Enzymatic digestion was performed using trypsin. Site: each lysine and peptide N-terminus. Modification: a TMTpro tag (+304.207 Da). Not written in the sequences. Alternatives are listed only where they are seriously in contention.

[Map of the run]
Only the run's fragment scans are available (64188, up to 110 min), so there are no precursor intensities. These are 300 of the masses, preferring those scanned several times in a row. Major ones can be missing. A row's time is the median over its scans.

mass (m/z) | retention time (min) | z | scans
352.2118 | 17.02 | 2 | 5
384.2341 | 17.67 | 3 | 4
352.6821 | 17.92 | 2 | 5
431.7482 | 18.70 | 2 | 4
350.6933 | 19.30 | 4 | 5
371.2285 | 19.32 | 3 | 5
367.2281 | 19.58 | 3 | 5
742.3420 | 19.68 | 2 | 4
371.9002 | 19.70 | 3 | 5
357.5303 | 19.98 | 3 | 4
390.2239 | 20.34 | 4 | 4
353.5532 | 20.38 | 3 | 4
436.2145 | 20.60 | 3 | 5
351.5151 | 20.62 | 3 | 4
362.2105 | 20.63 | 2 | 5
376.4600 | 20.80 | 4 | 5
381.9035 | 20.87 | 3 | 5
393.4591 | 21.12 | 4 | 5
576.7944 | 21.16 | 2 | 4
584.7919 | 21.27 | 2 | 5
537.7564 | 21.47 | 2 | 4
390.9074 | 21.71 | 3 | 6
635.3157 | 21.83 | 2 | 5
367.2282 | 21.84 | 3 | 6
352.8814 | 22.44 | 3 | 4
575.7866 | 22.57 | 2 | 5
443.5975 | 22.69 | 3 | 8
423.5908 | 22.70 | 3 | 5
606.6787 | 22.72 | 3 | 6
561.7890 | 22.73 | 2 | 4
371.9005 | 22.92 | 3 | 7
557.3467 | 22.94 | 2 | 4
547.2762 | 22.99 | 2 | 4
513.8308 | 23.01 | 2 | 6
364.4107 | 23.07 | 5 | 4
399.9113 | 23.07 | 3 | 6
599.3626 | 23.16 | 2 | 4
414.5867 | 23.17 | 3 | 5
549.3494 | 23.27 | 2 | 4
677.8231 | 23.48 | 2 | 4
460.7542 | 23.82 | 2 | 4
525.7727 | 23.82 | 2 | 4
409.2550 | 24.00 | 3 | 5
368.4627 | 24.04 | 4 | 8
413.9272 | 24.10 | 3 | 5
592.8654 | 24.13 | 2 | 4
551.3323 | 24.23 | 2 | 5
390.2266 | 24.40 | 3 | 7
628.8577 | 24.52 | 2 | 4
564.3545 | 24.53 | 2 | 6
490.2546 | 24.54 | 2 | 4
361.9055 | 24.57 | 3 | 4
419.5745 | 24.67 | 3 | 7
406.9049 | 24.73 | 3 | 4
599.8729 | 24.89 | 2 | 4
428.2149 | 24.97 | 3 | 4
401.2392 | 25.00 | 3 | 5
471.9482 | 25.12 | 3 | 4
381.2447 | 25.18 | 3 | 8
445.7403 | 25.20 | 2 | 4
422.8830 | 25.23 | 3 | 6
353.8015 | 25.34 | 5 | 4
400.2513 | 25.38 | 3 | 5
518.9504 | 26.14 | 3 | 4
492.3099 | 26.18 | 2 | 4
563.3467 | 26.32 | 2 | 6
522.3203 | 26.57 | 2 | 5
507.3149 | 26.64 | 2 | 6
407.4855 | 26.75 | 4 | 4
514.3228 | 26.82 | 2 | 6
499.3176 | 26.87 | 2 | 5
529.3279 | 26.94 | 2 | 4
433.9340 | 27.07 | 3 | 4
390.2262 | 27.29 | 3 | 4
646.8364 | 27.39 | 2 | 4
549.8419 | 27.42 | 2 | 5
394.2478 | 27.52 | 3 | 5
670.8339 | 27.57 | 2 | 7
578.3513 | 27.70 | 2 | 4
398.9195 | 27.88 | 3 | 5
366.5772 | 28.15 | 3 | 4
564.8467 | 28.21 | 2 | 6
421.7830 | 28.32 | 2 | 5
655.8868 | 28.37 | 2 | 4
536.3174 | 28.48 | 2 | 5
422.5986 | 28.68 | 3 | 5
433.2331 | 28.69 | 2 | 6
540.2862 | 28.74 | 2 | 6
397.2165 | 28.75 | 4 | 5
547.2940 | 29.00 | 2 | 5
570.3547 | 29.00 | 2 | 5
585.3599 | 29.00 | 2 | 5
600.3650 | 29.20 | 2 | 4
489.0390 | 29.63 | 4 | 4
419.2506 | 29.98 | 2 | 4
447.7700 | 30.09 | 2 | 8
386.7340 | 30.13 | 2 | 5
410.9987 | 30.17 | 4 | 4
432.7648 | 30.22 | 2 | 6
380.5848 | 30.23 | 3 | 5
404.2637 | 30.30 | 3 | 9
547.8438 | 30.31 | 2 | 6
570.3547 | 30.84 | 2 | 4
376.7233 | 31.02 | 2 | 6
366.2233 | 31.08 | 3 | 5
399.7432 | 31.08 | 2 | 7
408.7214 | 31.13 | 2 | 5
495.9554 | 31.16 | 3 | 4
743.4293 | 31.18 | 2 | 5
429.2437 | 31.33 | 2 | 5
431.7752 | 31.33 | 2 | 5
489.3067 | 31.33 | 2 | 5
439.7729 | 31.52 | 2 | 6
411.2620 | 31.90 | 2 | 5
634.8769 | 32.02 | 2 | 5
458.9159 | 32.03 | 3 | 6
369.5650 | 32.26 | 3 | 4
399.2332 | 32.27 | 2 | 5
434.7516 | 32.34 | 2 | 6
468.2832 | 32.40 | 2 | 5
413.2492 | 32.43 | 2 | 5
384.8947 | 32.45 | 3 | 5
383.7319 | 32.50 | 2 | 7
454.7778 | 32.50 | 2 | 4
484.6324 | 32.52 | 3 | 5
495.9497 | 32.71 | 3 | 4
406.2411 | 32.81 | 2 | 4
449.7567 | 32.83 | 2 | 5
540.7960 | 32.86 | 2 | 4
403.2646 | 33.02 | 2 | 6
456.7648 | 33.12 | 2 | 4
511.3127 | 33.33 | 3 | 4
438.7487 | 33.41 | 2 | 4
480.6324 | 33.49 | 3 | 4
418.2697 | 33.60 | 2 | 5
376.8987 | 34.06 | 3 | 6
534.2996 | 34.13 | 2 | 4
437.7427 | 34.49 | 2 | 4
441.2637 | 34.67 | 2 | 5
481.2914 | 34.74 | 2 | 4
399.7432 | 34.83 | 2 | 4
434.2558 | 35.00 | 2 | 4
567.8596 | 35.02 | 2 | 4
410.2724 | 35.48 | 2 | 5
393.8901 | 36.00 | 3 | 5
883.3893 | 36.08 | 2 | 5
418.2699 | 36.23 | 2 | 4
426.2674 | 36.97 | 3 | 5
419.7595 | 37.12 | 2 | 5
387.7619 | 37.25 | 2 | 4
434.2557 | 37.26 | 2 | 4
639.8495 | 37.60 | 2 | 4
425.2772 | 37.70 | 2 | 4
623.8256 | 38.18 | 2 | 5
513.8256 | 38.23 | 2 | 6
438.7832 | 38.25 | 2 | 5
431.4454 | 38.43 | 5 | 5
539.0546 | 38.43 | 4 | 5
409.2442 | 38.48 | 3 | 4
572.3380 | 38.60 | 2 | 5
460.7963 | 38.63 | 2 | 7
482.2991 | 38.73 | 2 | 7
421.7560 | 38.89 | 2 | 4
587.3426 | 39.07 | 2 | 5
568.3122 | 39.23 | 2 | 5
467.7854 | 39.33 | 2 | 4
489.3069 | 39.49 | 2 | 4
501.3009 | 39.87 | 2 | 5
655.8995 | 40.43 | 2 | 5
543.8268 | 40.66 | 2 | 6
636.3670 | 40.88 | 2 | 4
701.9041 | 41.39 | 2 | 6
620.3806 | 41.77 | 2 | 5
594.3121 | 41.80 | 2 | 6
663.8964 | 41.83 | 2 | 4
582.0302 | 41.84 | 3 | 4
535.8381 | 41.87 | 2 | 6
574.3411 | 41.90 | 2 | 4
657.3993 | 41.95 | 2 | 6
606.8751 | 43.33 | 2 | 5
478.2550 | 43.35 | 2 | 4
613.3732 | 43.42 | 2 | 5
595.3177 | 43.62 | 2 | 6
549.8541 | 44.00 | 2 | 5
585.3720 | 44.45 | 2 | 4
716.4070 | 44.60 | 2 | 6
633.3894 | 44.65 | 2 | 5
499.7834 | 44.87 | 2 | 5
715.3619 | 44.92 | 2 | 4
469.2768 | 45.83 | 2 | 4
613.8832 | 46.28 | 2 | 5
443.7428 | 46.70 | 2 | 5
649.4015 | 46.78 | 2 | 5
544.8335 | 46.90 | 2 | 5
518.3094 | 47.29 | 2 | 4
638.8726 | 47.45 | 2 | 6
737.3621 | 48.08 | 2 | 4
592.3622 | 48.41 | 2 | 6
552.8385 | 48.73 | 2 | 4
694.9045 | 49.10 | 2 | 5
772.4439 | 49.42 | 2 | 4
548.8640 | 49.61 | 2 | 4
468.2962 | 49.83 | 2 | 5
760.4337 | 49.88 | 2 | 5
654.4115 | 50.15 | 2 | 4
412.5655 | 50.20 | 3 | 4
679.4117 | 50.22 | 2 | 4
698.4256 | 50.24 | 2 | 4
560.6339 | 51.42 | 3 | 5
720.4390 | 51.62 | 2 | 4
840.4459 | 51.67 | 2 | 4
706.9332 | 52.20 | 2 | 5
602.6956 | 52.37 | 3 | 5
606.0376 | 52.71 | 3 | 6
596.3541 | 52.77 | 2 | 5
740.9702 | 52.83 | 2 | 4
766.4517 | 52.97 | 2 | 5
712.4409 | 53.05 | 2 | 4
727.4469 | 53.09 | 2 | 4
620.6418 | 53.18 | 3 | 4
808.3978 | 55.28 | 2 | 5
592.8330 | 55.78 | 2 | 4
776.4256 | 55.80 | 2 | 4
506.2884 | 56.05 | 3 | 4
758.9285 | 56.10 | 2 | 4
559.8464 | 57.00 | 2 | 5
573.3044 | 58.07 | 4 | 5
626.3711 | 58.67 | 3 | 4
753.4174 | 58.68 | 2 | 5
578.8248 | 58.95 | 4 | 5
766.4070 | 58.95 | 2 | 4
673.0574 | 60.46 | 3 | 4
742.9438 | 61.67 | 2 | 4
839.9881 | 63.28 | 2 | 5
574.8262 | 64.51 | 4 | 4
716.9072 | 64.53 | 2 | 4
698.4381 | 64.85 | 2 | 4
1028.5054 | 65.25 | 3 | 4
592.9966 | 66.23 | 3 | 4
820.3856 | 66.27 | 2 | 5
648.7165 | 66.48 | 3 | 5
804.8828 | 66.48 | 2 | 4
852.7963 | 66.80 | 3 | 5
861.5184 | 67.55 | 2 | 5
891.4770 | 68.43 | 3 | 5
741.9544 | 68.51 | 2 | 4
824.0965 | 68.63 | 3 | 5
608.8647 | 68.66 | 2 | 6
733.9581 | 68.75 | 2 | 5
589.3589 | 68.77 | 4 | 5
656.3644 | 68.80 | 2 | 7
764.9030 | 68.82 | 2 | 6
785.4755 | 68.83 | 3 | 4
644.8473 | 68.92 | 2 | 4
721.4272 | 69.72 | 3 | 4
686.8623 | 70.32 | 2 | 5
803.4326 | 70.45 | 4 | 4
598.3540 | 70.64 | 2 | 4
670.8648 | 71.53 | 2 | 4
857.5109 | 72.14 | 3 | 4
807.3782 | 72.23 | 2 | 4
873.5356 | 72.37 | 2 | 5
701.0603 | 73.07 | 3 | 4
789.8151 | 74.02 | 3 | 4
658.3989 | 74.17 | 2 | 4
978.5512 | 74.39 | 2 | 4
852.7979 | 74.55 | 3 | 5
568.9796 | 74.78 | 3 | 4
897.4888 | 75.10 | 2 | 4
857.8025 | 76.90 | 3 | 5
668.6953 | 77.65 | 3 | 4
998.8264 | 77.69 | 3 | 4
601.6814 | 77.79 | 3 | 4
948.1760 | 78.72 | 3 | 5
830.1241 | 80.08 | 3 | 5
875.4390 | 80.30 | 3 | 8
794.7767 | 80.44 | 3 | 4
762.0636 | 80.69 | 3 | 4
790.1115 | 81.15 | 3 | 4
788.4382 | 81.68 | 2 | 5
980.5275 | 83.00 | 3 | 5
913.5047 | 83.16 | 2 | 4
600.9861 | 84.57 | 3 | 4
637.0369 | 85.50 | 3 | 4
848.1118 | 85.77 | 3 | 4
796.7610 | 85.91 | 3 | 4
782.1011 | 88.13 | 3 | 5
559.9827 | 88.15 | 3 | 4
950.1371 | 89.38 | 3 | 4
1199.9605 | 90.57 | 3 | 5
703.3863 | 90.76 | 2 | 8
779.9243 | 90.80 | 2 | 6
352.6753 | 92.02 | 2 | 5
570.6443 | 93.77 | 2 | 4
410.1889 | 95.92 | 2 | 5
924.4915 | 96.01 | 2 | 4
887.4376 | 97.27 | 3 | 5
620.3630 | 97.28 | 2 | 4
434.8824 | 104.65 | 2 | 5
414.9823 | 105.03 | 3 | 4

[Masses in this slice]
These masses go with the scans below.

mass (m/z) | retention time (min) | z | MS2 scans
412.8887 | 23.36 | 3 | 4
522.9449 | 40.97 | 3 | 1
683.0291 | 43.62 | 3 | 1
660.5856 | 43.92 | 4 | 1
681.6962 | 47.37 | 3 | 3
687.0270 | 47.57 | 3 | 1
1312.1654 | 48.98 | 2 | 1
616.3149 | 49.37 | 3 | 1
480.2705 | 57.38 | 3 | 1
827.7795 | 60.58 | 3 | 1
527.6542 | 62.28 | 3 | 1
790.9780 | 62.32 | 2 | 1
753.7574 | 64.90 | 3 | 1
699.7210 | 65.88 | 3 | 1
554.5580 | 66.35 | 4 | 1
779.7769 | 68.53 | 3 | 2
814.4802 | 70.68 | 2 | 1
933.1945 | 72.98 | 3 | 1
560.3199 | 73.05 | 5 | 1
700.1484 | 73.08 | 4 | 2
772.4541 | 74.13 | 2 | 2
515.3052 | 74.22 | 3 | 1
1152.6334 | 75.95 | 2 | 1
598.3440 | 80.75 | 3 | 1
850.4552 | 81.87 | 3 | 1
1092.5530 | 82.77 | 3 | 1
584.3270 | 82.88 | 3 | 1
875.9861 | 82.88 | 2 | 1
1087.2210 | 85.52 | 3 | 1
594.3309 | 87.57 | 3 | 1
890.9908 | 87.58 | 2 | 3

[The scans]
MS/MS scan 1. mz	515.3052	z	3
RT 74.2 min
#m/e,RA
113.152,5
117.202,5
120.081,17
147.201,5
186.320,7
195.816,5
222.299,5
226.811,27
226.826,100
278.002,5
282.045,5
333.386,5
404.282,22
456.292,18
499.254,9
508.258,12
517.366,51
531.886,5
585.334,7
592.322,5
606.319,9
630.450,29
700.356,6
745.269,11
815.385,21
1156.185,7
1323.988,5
Peak labels: [(456.292, "y4"), (585.334, "y5 +E"), (700.356, "y6 +D"), (815.385, "y7 +D"), (404.282, "b1 +V"), (517.366, "b2 +L"), (630.450, "b3 +I")]
Ranking:
#1 VLIVDDEPLAR (prob. 99%)

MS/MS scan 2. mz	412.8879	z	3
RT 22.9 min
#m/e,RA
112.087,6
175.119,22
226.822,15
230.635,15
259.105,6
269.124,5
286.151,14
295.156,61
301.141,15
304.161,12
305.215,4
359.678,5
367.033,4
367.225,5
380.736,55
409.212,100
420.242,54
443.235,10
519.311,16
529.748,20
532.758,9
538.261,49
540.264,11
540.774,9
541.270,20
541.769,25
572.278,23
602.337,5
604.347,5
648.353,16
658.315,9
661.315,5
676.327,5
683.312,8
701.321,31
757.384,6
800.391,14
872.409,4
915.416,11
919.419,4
Peak labels: [(175.119, "y1 +R"), (304.161, "y2 +E"), (230.635, "y3^2+ +R"), (295.156, "y4^2+ +E"), (359.678, "y5^2+ +E"), (409.212, "y6^2+ +V"), (420.242, "b1 +D"), (519.311, "b2 +V"), (648.353, "b3 +E"), (286.151, "y2-H2O"), (443.235, "y3-NH3"), (572.278, "y4-NH3"), (701.321, "y5-NH3"), (800.391, "y6-NH3"), (112.087, "imm R-NH3"), (305.215, "intact tag")]
Ranking:
#1 DVEERER (prob. 99%)

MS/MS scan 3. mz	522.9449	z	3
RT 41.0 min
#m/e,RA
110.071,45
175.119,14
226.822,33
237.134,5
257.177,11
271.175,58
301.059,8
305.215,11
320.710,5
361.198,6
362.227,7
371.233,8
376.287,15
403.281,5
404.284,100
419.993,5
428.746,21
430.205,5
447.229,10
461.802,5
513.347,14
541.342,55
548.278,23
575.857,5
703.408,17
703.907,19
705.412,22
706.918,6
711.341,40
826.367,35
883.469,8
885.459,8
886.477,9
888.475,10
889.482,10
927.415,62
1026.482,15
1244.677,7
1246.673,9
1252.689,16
Peak labels: [(175.119, "y1 +R"), (447.229, "y4 +NAS"), (548.278, "y5 +T"), (711.341, "y6 +Y"), (826.367, "y7 +D"), (927.415, "y8 +T"), (1026.482, "y9 +V"), (404.284, "b1 +V"), (541.342, "b2 +H"), (271.175, "b2^2+"), (320.710, "b3^2+ +V"), (371.233, "b4^2+ +T"), (428.746, "b5^2+ +D"), (430.205, "y4-NH3"), (362.227, "b4-H2O^2+"), (376.287, "a1"), (513.347, "a2"), (237.134, "int(HV)"), (110.071, "imm H"), (305.215, "intact tag")]
Ranking:
#1 VHVTDYTNASR (prob. 99%)

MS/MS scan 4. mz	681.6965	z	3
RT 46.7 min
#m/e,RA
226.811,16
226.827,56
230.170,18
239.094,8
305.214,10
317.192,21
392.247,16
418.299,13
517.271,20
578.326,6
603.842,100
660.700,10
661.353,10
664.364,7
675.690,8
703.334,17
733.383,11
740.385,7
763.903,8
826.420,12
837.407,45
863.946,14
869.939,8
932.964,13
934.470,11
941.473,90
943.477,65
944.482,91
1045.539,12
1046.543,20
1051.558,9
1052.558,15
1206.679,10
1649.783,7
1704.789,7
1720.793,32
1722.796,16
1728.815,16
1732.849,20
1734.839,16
Peak labels: [(317.192, "y3 +AAR"), (517.271, "y5 +AE"), (703.334, "y7 +GE"), (1206.679, "y9 +AK"), (603.842, "y9^2+"), (661.353, "y10^2+ +D"), (733.383, "y12^2+ +GS"), (826.420, "y13^2+ +W"), (392.247, "b1 +S"), (578.326, "b2 +W"), (837.407, "b5 +GSD"), (763.903, "b9^2+"), (863.946, "b11^2+ +AE"), (675.690, "precursor-H2O^3+"), (305.214, "intact tag")]
Ranking:
#1 SWGSDAKGEAEAAR (prob. 99%)

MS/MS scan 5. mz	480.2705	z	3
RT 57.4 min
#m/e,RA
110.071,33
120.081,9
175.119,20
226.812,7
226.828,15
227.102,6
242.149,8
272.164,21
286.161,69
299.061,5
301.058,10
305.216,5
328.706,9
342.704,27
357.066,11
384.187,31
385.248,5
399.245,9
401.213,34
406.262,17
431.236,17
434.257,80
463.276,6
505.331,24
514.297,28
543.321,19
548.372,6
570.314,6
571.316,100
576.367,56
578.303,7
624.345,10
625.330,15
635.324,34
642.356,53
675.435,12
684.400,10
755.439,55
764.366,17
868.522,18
Peak labels: [(175.119, "y1 +R"), (431.236, "y4 +ANA"), (578.303, "y5 +F"), (635.324, "y6 +G"), (764.366, "y7 +E"), (406.262, "b1 +T"), (505.331, "b2 +V"), (576.367, "b3 +A"), (675.435, "b4 +V"), (548.372, "a3"), (120.081, "imm F"), (305.216, "intact tag")]
Ranking:
#1 TVAVEGFANAR (prob. 99%)
Another precursor seems to contribute: EHLLQLPER, 3+, precursor 480.28. Ions: y3 401.213, y4 514.297, b2 571.316, y5 642.356, b3 684.400, y6 755.439, y7 868.522

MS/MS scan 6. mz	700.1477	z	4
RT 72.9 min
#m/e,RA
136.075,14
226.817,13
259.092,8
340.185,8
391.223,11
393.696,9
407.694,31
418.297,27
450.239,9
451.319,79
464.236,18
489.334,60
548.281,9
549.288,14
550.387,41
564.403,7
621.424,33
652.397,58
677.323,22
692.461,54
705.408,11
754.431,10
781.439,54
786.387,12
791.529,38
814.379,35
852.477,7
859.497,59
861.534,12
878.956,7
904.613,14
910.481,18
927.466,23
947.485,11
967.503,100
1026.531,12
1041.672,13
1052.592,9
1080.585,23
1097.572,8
Peak labels: [(451.319, "y1 +K"), (550.387, "y2 +V"), (621.424, "y3 +A"), (692.461, "y4 +A"), (791.529, "y5 +V"), (904.613, "y6 +I"), (1041.672, "y7 +H"), (754.431, "y11^2+"), (859.497, "y13^2+ +PL"), (418.297, "b1 +I"), (489.334, "b2 +A"), (652.397, "b3 +Y"), (781.439, "b4 +E"), (910.481, "b5 +E"), (967.503, "b6 +G"), (1080.585, "b7 +L"), (878.956, "b13^2+"), (947.485, "b14^2+ +H"), (1052.592, "a7"), (259.092, "int(EE)"), (340.185, "int(PLE)"), (548.281, "int(PLEAH)"), (677.323, "int(PLEAHE)"), (136.075, "imm Y")]
Ranking:
#1 IAYEEGLPLEAHEHIVAAVK (prob. 99%)

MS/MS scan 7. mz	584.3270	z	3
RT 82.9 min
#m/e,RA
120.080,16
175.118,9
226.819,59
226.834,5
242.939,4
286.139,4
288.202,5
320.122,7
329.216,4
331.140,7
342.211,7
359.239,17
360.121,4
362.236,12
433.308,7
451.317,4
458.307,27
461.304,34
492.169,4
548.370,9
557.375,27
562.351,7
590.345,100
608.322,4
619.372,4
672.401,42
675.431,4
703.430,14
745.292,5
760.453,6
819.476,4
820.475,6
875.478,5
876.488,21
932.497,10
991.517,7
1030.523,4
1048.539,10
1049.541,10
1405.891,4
Peak labels: [(175.118, "y1 +R"), (288.202, "y2 +L"), (359.239, "y3 +A"), (458.307, "y4 +V"), (557.375, "y5 +V"), (672.401, "y6 +D"), (819.476, "y7 +F"), (876.488, "y8 +G"), (991.517, "y9 +D"), (1048.539, "y10 +G"), (362.236, "b1 +G"), (461.304, "b2 +V"), (590.345, "b3 +E"), (703.430, "b4 +I"), (760.453, "b5 +G"), (875.478, "b6 +D"), (932.497, "b7 +G"), (342.211, "y3-NH3"), (1030.523, "y10-H2O"), (433.308, "a2"), (562.351, "a3"), (675.431, "a4"), (286.139, "int(IGD)"), (320.122, "int(DGF)"), (120.080, "imm F"), (1049.541, "y10 iso1")]
Ranking:
#1 GVEIGDGFDVVALR (prob. 99%)

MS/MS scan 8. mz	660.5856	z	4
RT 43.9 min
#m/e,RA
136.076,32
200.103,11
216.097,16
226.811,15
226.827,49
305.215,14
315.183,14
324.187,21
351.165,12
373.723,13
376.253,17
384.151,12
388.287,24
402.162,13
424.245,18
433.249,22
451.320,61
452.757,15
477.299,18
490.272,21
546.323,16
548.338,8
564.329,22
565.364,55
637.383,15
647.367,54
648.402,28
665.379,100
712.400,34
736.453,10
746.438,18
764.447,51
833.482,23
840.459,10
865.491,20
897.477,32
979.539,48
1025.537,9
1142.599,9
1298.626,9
Peak labels: [(451.320, "y1 +K"), (565.364, "y2 +N"), (712.400, "y3 +M(+15.99)"), (840.459, "y4 +Q"), (897.477, "y5 +G"), (1025.537, "y6 +Q"), (1298.626, "y9 +SDA"), (376.253, "b1 +A"), (477.299, "b2 +T"), (564.329, "b3 +S"), (665.379, "b4 +T"), (764.447, "b5 +V"), (865.491, "b6 +T"), (979.539, "b8 +GG"), (1142.599, "b9 +Y"), (548.338, "y2-NH3"), (648.402, "y3-CH4SO"), (833.482, "y5-CH4SO"), (546.323, "b3-H2O"), (647.367, "b4-H2O"), (746.438, "b5-H2O"), (637.383, "a4"), (736.453, "a5"), (200.103, "int(AQ)"), (216.097, "int(QS)"), (402.162, "int(AQSD)"), (136.076, "imm Y"), (305.215, "intact tag")]
Ranking:
#1 ATSTVTGGYAQSDAQGQM(+15.99)NK (prob. 99%)

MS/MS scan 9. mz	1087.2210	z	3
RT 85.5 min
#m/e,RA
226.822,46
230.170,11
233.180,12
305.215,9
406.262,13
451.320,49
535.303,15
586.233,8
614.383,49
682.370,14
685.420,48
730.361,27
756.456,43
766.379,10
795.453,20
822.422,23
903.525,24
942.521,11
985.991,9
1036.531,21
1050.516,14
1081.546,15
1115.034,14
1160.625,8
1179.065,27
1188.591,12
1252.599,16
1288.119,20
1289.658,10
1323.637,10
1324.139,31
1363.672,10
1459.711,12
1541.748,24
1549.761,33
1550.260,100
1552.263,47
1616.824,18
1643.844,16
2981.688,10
Peak labels: [(451.320, "y1 +K"), (614.383, "y2 +Y"), (685.420, "y3 +A"), (756.456, "y4 +A"), (903.525, "y5 +F"), (1160.625, "y7 +EQ"), (1289.658, "y8 +E"), (1616.824, "y11 +PTE"), (1036.531, "y15^2+"), (406.262, "b1 +T"), (535.303, "b2 +E"), (682.370, "b3 +F"), (795.453, "b4 +L"), (942.521, "b5 +F"), (1188.591, "b7 +MD"), (1459.711, "b9 +RD"), (730.361, "b9^2+"), (1643.844, "b11 +AL"), (822.422, "b11^2+"), (985.991, "b14^2+ +PTE"), (1050.516, "b15^2+ +E"), (1115.034, "b16^2+ +E"), (1179.065, "b17^2+ +Q"), (1252.599, "b18^2+ +F"), (1288.119, "b19^2+ +A"), (1323.637, "b20^2+ +A"), (1081.546, "precursor-NH3^3+"), (586.233, "int(PTEEE)"), (305.215, "intact tag"), (1324.139, "b20^2+ iso1")]
Ranking:
#1 TEFLFMDRDALPTEEEQFAAYK (prob. 99%)

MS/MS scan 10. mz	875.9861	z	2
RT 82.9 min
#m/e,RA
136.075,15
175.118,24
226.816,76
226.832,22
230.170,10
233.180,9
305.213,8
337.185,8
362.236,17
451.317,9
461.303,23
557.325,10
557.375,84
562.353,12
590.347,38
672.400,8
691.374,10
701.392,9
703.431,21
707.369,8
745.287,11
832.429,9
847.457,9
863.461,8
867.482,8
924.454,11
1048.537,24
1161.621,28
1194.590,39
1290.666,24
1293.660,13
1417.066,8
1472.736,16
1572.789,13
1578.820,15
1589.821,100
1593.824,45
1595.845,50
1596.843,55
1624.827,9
The same neutral mass as scan 7, in a different charge state and at about the same time. Shared peaks include that scan's b1, b2, b3, b4, y1, y5, y6 and y10.
Peak labels: [(175.118, "y1 +R"), (557.375, "y5"), (672.400, "y6 +D"), (1048.537, "y10"), (1161.621, "y11 +I"), (1290.666, "y12 +E"), (362.236, "b1 +G"), (461.303, "b2 +V"), (590.347, "b3 +E"), (703.431, "b4 +I"), (1194.590, "b9"), (1293.660, "b10 +V"), (562.353, "a3"), (305.213, "intact tag")]
Ranking:
#1 GVEIGDGFDVVALR (prob. 99%)
Another precursor seems to contribute: M(+15.99)PSAVGYQPTLAEEMGVLQER, 3+, precursor 876.11. Ions: y6 701.392, b4 707.369, y7 832.429, b6 863.461, y13 1472.736

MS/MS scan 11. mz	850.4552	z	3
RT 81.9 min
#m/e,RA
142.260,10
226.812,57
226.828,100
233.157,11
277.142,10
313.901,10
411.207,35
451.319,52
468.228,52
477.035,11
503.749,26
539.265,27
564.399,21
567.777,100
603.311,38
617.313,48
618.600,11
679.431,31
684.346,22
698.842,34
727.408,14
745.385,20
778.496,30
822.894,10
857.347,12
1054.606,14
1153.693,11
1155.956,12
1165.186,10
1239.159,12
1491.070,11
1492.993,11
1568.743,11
Peak labels: [(451.319, "y1 +K"), (564.399, "y2 +L"), (679.431, "y3 +D"), (778.496, "y4 +V"), (1054.606, "y6 +FE"), (684.346, "b3 +N(+0.98)TY"), (411.207, "b4^2+ +H"), (468.228, "b5^2+ +N"), (503.749, "b6^2+ +A"), (539.265, "b7^2+ +A"), (567.777, "b8^2+ +G"), (617.313, "b9^2+ +V"), (698.842, "b10^2+ +Y")]
Ranking:
#1 N(+0.98)TYHNAAGVYVFEVDLK (prob. 90%)

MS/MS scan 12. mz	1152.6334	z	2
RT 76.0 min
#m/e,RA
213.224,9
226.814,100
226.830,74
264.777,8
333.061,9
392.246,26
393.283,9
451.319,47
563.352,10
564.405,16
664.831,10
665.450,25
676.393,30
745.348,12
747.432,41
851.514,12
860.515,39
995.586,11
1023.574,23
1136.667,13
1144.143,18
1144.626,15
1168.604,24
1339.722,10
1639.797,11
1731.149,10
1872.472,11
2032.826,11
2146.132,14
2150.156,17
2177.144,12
Peak labels: [(451.319, "y1 +K"), (564.405, "y2 +I"), (665.450, "y3 +T"), (851.514, "y5 +AD"), (1168.604, "y8 +SDD"), (392.246, "b1 +S"), (676.393, "b4 +LGN"), (747.432, "b5 +A"), (860.515, "b6 +I"), (1023.574, "b7 +Y"), (1136.667, "b8 +L"), (1639.797, "b13"), (995.586, "a7")]
Ranking:
#1 SLGNAIYLSDDADTIK (prob. 99%)

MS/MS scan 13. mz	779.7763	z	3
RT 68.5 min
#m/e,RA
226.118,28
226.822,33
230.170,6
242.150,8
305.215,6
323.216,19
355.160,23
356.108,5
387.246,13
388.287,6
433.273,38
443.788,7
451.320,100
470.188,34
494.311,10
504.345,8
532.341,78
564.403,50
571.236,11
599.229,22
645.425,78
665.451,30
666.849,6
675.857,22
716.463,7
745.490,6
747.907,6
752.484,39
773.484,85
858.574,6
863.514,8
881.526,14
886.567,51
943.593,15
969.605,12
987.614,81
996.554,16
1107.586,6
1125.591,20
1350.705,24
Peak labels: [(451.320, "y1 +K"), (564.403, "y2 +L"), (665.451, "y3 +T"), (752.484, "y4 +S"), (881.526, "y5 +E"), (996.554, "y6 +D"), (1125.591, "y7 +E"), (1350.705, "y9 +PQ"), (675.857, "y9^2+"), (433.273, "b1 +Q"), (532.341, "b2 +V"), (645.425, "b3 +I"), (773.484, "b4 +Q"), (886.567, "b5 +L"), (987.614, "b6 +T"), (863.514, "y5-H2O"), (1107.586, "y7-H2O"), (666.849, "y9-H2O^2+"), (969.605, "b6-H2O"), (504.345, "a2"), (745.490, "a4"), (858.574, "a5"), (226.118, "int(PQ)"), (242.150, "int(IQ)"), (355.160, "int(PQE)"), (470.188, "int(PQED)"), (599.229, "int(PQEDE)"), (305.215, "intact tag")]
Ranking:
#1 QVIQLTPQEDESTLK (prob. 99%)

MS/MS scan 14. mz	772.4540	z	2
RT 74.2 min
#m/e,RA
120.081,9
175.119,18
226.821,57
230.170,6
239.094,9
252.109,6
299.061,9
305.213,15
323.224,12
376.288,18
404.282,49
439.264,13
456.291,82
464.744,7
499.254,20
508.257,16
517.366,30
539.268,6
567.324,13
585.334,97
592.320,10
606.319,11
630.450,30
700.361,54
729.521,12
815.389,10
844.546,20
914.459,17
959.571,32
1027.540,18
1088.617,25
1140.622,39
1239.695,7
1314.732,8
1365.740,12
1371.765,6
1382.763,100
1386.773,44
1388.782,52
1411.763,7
The same neutral mass as scan 1, in a different charge state and at about the same time. The peaks in common include scan 1's b1, b2, b3, y4, y5, y6 and y7.
Peak labels: [(175.119, "y1 +R"), (456.291, "y4 +PLA"), (585.334, "y5 +E"), (700.361, "y6 +D"), (815.389, "y7 +D"), (914.459, "y8 +V"), (1027.540, "y9 +I"), (1140.622, "y10 +L"), (404.282, "b1 +V"), (517.366, "b2 +L"), (630.450, "b3 +I"), (729.521, "b4 +V"), (844.546, "b5 +D"), (959.571, "b6 +D"), (1088.617, "b7 +E"), (439.264, "y4-NH3"), (567.324, "y5-H2O"), (376.288, "a1"), (305.213, "intact tag")]
Ranking:
#1 VLIVDDEPLAR (prob. 99%)

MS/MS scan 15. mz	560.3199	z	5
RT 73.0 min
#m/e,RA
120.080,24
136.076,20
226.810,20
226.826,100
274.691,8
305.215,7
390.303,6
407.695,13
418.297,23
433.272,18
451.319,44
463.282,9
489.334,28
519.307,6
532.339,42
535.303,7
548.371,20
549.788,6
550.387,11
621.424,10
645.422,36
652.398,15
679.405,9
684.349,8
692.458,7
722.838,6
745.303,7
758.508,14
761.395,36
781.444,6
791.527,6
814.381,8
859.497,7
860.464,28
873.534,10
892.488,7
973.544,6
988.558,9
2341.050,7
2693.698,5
The same neutral mass as scan 6, in a different charge state and at about the same time. Recurring here: that scan's b3, b4, y1, y2, y3, y4, y5 and y13^2+.
Peak labels: [(451.319, "y1 +K"), (550.387, "y2 +V"), (621.424, "y3 +A"), (692.458, "y4 +A"), (791.527, "y5 +V"), (859.497, "y13^2+"), (418.297, "b1 +I"), (489.334, "b2 +A"), (652.398, "b3 +Y"), (781.444, "b4 +E"), (390.303, "a1"), (136.076, "imm Y"), (305.215, "intact tag")]
Ranking:
#1 IAYEEGLPLEAHEHIVAAVK (prob. 99%)

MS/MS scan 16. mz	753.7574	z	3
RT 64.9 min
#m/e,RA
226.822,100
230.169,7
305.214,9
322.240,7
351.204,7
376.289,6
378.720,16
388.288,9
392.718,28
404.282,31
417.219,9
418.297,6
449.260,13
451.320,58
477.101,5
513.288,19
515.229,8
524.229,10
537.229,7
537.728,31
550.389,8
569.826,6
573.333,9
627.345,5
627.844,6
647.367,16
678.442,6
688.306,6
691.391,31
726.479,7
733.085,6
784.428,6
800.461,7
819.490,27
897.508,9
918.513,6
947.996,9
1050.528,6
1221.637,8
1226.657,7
Peak labels: [(451.320, "y1 +K"), (678.442, "y3 +NL"), (418.297, "b1 +L"), (647.367, "b3 +ND"), (784.428, "b4 +H"), (392.718, "b4^2+"), (897.508, "b5 +L"), (449.260, "b5^2+"), (513.288, "b6^2+ +Q"), (569.826, "b7^2+ +L"), (627.345, "b8^2+ +D"), (305.214, "intact tag"), (627.844, "b8^2+ iso1")]
Ranking:
#1 LNDHLQLDEAQNLK (prob. 99%)

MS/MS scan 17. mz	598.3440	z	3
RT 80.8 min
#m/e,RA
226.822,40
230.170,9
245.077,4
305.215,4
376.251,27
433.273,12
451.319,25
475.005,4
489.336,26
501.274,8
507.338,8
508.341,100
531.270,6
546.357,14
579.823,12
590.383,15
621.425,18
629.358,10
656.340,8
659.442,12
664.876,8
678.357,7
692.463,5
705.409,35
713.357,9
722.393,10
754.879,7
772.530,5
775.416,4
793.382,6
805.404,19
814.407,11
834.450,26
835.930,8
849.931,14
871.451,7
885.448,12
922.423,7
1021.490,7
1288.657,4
Peak labels: [(678.357, "y5"), (793.382, "y6 +D"), (922.423, "y7 +E"), (1021.490, "y8 +V"), (433.273, "b1 +Q"), (546.357, "b2 +I"), (659.442, "b3 +L"), (772.530, "b4 +I"), (305.215, "intact tag")]
Ranking:
#1 QILIVEDEQVFR (prob. 90%)

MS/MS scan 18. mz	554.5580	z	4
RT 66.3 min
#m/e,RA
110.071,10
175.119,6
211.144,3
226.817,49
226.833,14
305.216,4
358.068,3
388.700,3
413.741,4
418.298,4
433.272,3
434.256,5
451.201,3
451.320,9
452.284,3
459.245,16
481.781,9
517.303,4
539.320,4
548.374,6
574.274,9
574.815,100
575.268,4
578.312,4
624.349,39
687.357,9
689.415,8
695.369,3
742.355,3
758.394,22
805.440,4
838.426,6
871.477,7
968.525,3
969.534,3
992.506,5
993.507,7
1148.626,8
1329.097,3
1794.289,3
Peak labels: [(175.119, "y1 +R"), (459.245, "y3 +HF"), (574.274, "y4 +D"), (687.357, "y5 +I"), (758.394, "y6 +A"), (871.477, "y7 +L"), (968.525, "y8 +P"), (418.298, "b1 +I"), (481.781, "b6^2+"), (517.303, "b7^2+ +A"), (1148.626, "b8 +D"), (574.815, "b8^2+"), (624.349, "b9^2+ +V"), (211.144, "int(PL)"), (110.071, "imm H"), (305.216, "intact tag"), (969.534, "y8 iso1")]
Ranking:
#1 IRETSAADVPLAIDHFR (prob. 99%)

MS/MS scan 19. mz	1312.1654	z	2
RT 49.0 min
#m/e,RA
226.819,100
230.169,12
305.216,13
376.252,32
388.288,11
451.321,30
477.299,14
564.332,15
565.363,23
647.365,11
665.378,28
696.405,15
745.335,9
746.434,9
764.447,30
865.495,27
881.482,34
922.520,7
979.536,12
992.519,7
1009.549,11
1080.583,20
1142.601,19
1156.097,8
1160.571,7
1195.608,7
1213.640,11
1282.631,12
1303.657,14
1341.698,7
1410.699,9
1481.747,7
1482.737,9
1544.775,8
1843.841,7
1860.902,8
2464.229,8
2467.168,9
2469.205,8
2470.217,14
Relative to scan 8, this peptide measures about 16.00 Da lighter. The peaks in common include that scan's b3, b4, b5, b6, b8, b9, y1 and y2. Shifted by that mass: that scan's y3 to 696.405, y5 to 881.482, y6 to 1009.549, y9 to 1282.631.
Peak labels: [(451.321, "y1 +K"), (565.363, "y2 +N"), (696.405, "y3 +M"), (881.482, "y5 +GQ"), (1009.549, "y6 +Q"), (1080.583, "y7 +A"), (1195.608, "y8 +D"), (1282.631, "y9 +S"), (1410.699, "y10 +Q"), (1481.747, "y11 +A"), (376.252, "b1 +A"), (477.299, "b2 +T"), (564.332, "b3 +S"), (665.378, "b4 +T"), (764.447, "b5 +V"), (865.495, "b6 +T"), (922.520, "b7 +G"), (979.536, "b8 +G"), (1142.601, "b9 +Y"), (1213.640, "b10 +A"), (1341.698, "b11 +Q"), (992.519, "y6-NH3"), (647.365, "b4-H2O"), (746.434, "b5-H2O"), (1303.657, "precursor-NH3^2+"), (305.216, "intact tag")]
Ranking:
#1 ATSTVTGGYAQSDAQGQMNK (prob. 99%)

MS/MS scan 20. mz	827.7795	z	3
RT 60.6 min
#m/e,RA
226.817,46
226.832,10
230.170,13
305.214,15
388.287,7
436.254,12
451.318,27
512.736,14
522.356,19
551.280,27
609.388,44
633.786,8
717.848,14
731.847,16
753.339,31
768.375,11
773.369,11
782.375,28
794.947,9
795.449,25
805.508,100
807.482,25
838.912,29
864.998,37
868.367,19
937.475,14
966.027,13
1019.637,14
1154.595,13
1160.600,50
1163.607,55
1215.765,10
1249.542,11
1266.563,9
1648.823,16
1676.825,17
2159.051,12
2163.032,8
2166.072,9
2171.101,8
Peak labels: [(451.318, "y1 +K"), (522.356, "y2 +A"), (609.388, "y3 +S"), (805.508, "y5 +PV"), (1019.637, "y7 +TL"), (1215.765, "y9 +PV"), (807.482, "y12^2+ +RNQ"), (864.998, "y13^2+ +D"), (966.027, "y15^2+ +SD"), (436.254, "b1 +M"), (551.280, "b2 +D"), (753.339, "b4 +SD"), (868.367, "b5 +D"), (512.736, "b6^2+ +R"), (1266.563, "b8 +NQ"), (633.786, "b8^2+"), (731.847, "b10^2+ +PV"), (782.375, "b11^2+ +T"), (1676.825, "b12 +L"), (838.912, "b12^2+"), (1249.542, "b8-NH3"), (773.369, "b11-H2O^2+"), (1648.823, "a12"), (305.214, "intact tag")]
Ranking:
#1 MDSDDRNQPVTLPVSAK (prob. 99%)

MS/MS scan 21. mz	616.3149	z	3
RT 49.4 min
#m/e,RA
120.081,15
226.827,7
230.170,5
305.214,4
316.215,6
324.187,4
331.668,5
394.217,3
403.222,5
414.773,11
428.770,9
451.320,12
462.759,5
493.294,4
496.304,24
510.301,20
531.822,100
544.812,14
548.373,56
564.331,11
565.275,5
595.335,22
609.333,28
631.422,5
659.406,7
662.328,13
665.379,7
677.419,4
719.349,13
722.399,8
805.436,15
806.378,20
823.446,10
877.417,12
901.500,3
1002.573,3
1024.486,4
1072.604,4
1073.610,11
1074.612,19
Peak labels: [(565.275, "y5"), (662.328, "y6 +P"), (331.668, "y6^2+"), (719.349, "y7 +G"), (806.378, "y8 +S"), (877.417, "y9 +A"), (1024.486, "y10 +F"), (493.294, "b2 +TS"), (564.331, "b3 +A"), (665.379, "b4 +T"), (722.399, "b5 +G"), (823.446, "b6 +T"), (805.436, "b6-H2O"), (120.081, "imm F"), (305.214, "intact tag")]
Ranking:
#1 TSATGTFASGPGTMTR (prob. 99%)

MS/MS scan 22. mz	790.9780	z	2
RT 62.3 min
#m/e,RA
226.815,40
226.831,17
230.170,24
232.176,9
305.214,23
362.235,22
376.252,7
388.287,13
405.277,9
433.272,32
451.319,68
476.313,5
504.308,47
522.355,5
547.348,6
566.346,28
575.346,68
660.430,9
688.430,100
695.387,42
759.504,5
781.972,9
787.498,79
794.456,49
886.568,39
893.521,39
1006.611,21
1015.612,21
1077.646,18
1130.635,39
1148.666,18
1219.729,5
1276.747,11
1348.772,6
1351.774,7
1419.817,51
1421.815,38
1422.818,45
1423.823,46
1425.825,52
Peak labels: [(451.319, "y1 +K"), (566.346, "y2 +D"), (695.387, "y3 +E"), (794.456, "y4 +V"), (893.521, "y5 +V"), (1006.611, "y6 +L"), (1077.646, "y7 +A"), (1219.729, "y9 +AA"), (362.235, "b1 +G"), (433.272, "b2 +A"), (504.308, "b3 +A"), (575.346, "b4 +A"), (688.430, "b5 +L"), (787.498, "b6 +V"), (886.568, "b7 +V"), (1015.612, "b8 +E"), (1130.635, "b9 +D"), (405.277, "a2"), (476.313, "a3"), (547.348, "a4"), (660.430, "a5"), (759.504, "a6"), (781.972, "precursor-H2O^2+"), (305.214, "intact tag")]
Ranking:
#1 GAAALVVEDK (prob. 99%)

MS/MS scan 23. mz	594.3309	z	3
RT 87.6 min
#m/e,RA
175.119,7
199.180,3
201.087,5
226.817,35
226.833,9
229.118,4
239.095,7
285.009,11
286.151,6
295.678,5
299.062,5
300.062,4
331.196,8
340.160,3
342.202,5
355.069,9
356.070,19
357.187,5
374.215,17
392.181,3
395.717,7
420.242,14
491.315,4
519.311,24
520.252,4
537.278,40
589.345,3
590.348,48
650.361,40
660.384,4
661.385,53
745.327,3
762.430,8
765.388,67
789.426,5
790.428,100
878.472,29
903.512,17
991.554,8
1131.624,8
Peak labels: [(175.119, "y1 +R"), (374.215, "y3 +AQ"), (537.278, "y4 +Y"), (650.361, "y5 +I"), (765.388, "y6 +D"), (878.472, "y7 +L"), (991.554, "y8 +L"), (420.242, "b1 +D"), (519.311, "b2 +V"), (590.348, "b3 +A"), (661.385, "b4 +A"), (790.428, "b5 +E"), (903.512, "b6 +L"), (1131.624, "b8 +LD"), (286.151, "y2-NH3"), (357.187, "y3-NH3"), (520.252, "y4-NH3"), (491.315, "a2"), (762.430, "a5"), (201.087, "int(AE)"), (229.118, "int(LD)"), (342.202, "int(LLD)"), (392.181, "int(DIY)")]
Ranking:
#1 DVAAELLDIYAQR (prob. 99%)

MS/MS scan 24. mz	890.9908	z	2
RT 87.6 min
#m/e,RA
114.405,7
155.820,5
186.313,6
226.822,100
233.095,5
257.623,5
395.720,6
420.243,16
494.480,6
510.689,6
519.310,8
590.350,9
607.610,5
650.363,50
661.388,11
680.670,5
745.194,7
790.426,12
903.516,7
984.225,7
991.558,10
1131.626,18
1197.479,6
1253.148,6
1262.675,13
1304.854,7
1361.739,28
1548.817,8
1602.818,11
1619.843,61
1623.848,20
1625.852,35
The same neutral mass as scan 23, at another charge and at about the same time. Shared peaks include that scan's b2, b3, b4, b5, b6, b8, y5 and y8.
Peak labels: [(650.363, "y5"), (991.558, "y8 +LLD"), (1262.675, "y11 +AAE"), (1361.739, "y12 +V"), (420.243, "b1 +D"), (519.310, "b2 +V"), (590.350, "b3 +A"), (661.388, "b4 +A"), (790.426, "b5 +E"), (903.516, "b6 +L"), (1131.626, "b8 +LD")]
Ranking:
#1 DVAAELLDIYAQR (prob. 99%)

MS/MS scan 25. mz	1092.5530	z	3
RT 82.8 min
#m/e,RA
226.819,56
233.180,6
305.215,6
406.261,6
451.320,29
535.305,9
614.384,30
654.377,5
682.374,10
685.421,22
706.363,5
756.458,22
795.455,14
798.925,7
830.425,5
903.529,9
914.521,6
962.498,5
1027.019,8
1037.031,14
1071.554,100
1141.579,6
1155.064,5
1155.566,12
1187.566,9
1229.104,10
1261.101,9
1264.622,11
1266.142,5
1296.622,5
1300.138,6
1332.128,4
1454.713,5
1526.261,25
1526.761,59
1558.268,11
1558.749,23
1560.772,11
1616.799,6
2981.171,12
Against scan 9, this peptide measures about 16.00 Da heavier. Shared peaks include that scan's b2, b3, b4, y1, y2, y3, y4 and y5. Shifted by that mass, divided by the ion's charge: that scan's b11^2+ to 830.425.
Peak labels: [(451.320, "y1 +K"), (614.384, "y2 +Y"), (685.421, "y3 +A"), (756.458, "y4 +A"), (903.529, "y5 +F"), (406.261, "b1 +T"), (535.305, "b2 +E"), (682.374, "b3 +F"), (795.455, "b4 +L"), (830.425, "b11^2+"), (1071.554, "b6-H2O"), (654.377, "a3"), (305.215, "intact tag")]
Ranking:
#1 TEFLFM(+15.99)DRDALPTEEEQFAAYK (prob. 90%)

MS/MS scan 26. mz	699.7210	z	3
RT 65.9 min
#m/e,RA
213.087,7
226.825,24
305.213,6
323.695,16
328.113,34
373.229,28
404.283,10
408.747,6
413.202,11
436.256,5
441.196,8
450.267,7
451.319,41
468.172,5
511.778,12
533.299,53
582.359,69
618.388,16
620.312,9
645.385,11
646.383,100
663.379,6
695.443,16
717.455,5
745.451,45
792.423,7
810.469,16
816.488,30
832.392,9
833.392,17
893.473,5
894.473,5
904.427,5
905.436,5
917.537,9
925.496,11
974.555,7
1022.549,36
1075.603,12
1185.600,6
Peak labels: [(451.319, "y1 +K"), (582.359, "y2 +M"), (695.443, "y3 +I"), (810.469, "y4 +D"), (925.496, "y5 +D"), (1022.549, "y6 +P"), (511.778, "y6^2+"), (533.299, "b3 +GGN"), (646.383, "b4 +I"), (745.451, "b5 +V"), (816.488, "b6 +A"), (917.537, "b7 +T"), (974.555, "b8 +G"), (1075.603, "b9 +T"), (618.388, "a4"), (717.455, "a5"), (213.087, "int(PD)"), (328.113, "int(PDD)"), (441.196, "int(PDDI)"), (305.213, "intact tag")]
Ranking:
#1 GGNIVATGTPDDIMK (prob. 99%)

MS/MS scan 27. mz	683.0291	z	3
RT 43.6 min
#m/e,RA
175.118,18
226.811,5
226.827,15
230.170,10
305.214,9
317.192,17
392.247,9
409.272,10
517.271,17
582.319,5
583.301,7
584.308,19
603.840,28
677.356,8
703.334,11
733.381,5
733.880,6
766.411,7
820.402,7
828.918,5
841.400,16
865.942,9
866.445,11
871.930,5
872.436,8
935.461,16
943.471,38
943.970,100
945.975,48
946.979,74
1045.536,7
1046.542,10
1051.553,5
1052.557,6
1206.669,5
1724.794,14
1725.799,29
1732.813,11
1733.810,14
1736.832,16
Relative to scan 4, the neutral mass is about 4.00 Da heavier. Recurring here: scan 4's b1, y3, y5, y7, y9, y9^2+ and y12^2+. Shifted by that mass, divided by the ion's charge: scan 4's b2 to 582.319, b5 to 841.400, b11^2+ to 865.942.
Peak labels: [(175.118, "y1 +R"), (317.192, "y3 +AA"), (517.271, "y5 +AE"), (703.334, "y7 +GE"), (1206.669, "y9 +AK"), (603.840, "y9^2+"), (733.381, "y12^2+ +GSD"), (392.247, "b1 +S"), (582.319, "b2 +W(+3.99)"), (841.400, "b5 +GSD"), (865.942, "b11^2+"), (677.356, "precursor-NH3^3+"), (305.214, "intact tag"), (733.880, "y12^2+ iso1"), (866.445, "b11^2+ iso1")]
Ranking:
#1 SW(+3.99)GSDAKGEAEAAR (prob. 90%)

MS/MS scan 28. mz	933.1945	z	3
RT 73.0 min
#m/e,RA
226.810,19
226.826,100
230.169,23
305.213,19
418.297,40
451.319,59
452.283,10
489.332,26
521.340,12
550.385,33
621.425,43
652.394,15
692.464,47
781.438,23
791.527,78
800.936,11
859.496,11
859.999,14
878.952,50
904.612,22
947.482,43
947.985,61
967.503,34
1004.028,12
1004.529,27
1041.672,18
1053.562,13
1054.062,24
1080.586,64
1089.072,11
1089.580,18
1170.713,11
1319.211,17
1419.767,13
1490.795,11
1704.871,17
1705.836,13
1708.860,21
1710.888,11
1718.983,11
Same neutral mass as scan 6, at another charge and at about the same time. Recurring here: that scan's y1, y2, y3, y4, y5, y6, y7 and y13^2+.
Peak labels: [(451.319, "y1 +K"), (550.385, "y2 +V"), (621.425, "y3 +A"), (692.464, "y4 +A"), (791.527, "y5 +V"), (904.612, "y6 +I"), (1041.672, "y7 +H"), (521.340, "y7^2+"), (1170.713, "y8 +E"), (859.496, "y13^2+"), (418.297, "b1 +I"), (489.332, "b2 +A"), (652.394, "b3 +Y"), (781.438, "b4 +E"), (967.503, "b6 +EG"), (1080.586, "b7 +L"), (1419.767, "b10 +PLE"), (1490.795, "b11 +A"), (878.952, "b13^2+ +HE"), (947.482, "b14^2+ +H"), (1004.028, "b15^2+ +I"), (1053.562, "b16^2+ +V"), (1089.072, "b17^2+ +A"), (305.213, "intact tag"), (859.999, "y13^2+ iso1"), (947.985, "b14^2+ iso1"), (1004.529, "b15^2+ iso1"), (1054.062, "b16^2+ iso1"), (1089.580, "b17^2+ iso1")]
Ranking:
#1 IAYEEGLPLEAHEHIVAAVK (prob. 99%)

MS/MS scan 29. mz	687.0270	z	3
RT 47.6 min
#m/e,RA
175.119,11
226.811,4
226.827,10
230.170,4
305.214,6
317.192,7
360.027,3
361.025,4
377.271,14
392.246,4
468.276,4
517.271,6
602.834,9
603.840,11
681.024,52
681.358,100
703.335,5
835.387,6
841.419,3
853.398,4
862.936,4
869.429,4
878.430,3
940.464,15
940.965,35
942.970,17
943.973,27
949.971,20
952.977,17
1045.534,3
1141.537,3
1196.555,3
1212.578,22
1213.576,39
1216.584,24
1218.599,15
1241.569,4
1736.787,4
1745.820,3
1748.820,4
Peak labels: [(175.119, "y1 +R"), (317.192, "y3 +AA"), (517.271, "y5 +AE"), (703.335, "y7 +GE"), (603.840, "y9^2+ +AK"), (392.246, "b1 +S"), (853.398, "b5"), (835.387, "b5-H2O"), (862.936, "b11-H2O^2+"), (681.024, "precursor-H2O^3+"), (305.214, "intact tag"), (681.358, "precursor-H2O^3+ iso1")]
Ranking:
#1 SW(+15.99)GSDAKGEAEAAR (prob. 35%)
#2 something unlisted (prob. 65%)

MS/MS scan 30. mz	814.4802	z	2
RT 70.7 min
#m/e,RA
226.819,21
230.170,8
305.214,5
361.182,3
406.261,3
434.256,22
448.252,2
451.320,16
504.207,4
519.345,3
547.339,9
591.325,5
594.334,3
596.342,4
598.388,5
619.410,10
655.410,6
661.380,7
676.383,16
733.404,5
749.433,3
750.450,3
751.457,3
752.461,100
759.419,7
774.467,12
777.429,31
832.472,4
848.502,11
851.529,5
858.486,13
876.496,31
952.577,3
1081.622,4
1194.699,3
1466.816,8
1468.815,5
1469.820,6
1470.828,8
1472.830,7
Peak labels: [(451.320, "y1 +K"), (598.388, "y2 +F"), (655.410, "y3 +G"), (752.461, "y4 +P"), (851.529, "y5 +V"), (952.577, "y6 +T"), (1081.622, "y7 +E"), (1194.699, "y8 +L"), (434.256, "b1 +E"), (547.339, "b2 +L"), (676.383, "b3 +E"), (777.429, "b4 +T"), (876.496, "b5 +V"), (759.419, "b4-H2O"), (858.486, "b5-H2O"), (406.261, "a1"), (519.345, "a2"), (749.433, "a4"), (848.502, "a5"), (305.214, "intact tag")]
Ranking:
#1 ELETVPGFK (prob. 99%)
Another precursor seems to contribute: EINLPEM(+15.99)QAGSSIMPAK, 3+, precursor 814.11. Ions: y3 619.410, b3 661.380, y4 750.450, b4 774.467

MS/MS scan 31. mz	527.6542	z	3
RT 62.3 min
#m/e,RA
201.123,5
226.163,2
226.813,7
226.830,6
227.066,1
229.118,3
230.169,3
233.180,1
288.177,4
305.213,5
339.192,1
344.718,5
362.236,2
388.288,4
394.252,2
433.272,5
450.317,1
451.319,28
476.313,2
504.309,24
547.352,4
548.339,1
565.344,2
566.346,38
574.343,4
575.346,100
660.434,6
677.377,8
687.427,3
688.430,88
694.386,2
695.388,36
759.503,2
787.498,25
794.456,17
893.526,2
The same neutral mass as scan 22, in a different charge state and at about the same time. The peaks in common include scan 22's b4, b5, b6, y1, y2, y3, y4 and y5.
Peak labels: [(451.319, "y1 +K"), (226.163, "y1^2+"), (566.346, "y2 +D"), (695.388, "y3 +E"), (794.456, "y4 +V"), (893.526, "y5 +V"), (362.236, "b1 +G"), (433.272, "b2 +A"), (504.309, "b3 +A"), (575.346, "b4 +A"), (688.430, "b5 +L"), (787.498, "b6 +V"), (548.339, "y2-H2O"), (677.377, "y3-H2O"), (339.192, "y3-H2O^2+"), (476.313, "a3"), (547.352, "a4"), (660.434, "a5"), (759.503, "a6"), (201.123, "int(VE-CO)"), (229.118, "int(VE)"), (305.213, "intact tag")]
Ranking:
#1 GAAALVVEDK (prob. 99%)

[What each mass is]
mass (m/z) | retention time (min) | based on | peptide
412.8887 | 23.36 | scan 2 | DVEERER
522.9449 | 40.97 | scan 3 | VHVTDYTNASR
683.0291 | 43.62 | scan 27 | SW(+3.99)GSDAKGEAEAAR
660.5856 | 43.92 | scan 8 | ATSTVTGGYAQSDAQGQM(+15.99)NK
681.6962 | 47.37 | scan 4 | SWGSDAKGEAEAAR
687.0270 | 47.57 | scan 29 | SW(+15.99)GSDAKGEAEAAR (only a guess)
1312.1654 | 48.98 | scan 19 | ATSTVTGGYAQSDAQGQMNK
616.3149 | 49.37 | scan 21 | TSATGTFASGPGTMTR
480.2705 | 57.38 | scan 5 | TVAVEGFANAR
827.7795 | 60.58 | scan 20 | MDSDDRNQPVTLPVSAK
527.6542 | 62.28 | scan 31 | GAAALVVEDK
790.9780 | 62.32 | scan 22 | GAAALVVEDK
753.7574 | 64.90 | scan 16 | LNDHLQLDEAQNLK
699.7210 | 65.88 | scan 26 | GGNIVATGTPDDIMK
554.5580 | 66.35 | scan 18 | IRETSAADVPLAIDHFR
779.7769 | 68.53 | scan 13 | QVIQLTPQEDESTLK
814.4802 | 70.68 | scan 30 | ELETVPGFK
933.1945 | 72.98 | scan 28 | IAYEEGLPLEAHEHIVAAVK
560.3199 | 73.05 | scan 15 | IAYEEGLPLEAHEHIVAAVK
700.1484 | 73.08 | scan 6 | IAYEEGLPLEAHEHIVAAVK
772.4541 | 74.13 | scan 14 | VLIVDDEPLAR
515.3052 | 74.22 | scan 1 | VLIVDDEPLAR
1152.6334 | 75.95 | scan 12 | SLGNAIYLSDDADTIK
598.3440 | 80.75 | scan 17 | QILIVEDEQVFR
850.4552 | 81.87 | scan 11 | N(+0.98)TYHNAAGVYVFEVDLK
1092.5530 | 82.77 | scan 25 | TEFLFM(+15.99)DRDALPTEEEQFAAYK
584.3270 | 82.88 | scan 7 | GVEIGDGFDVVALR
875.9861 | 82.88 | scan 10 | GVEIGDGFDVVALR
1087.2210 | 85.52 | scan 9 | TEFLFMDRDALPTEEEQFAAYK
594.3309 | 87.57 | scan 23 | DVAAELLDIYAQR
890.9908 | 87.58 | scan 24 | DVAAELLDIYAQR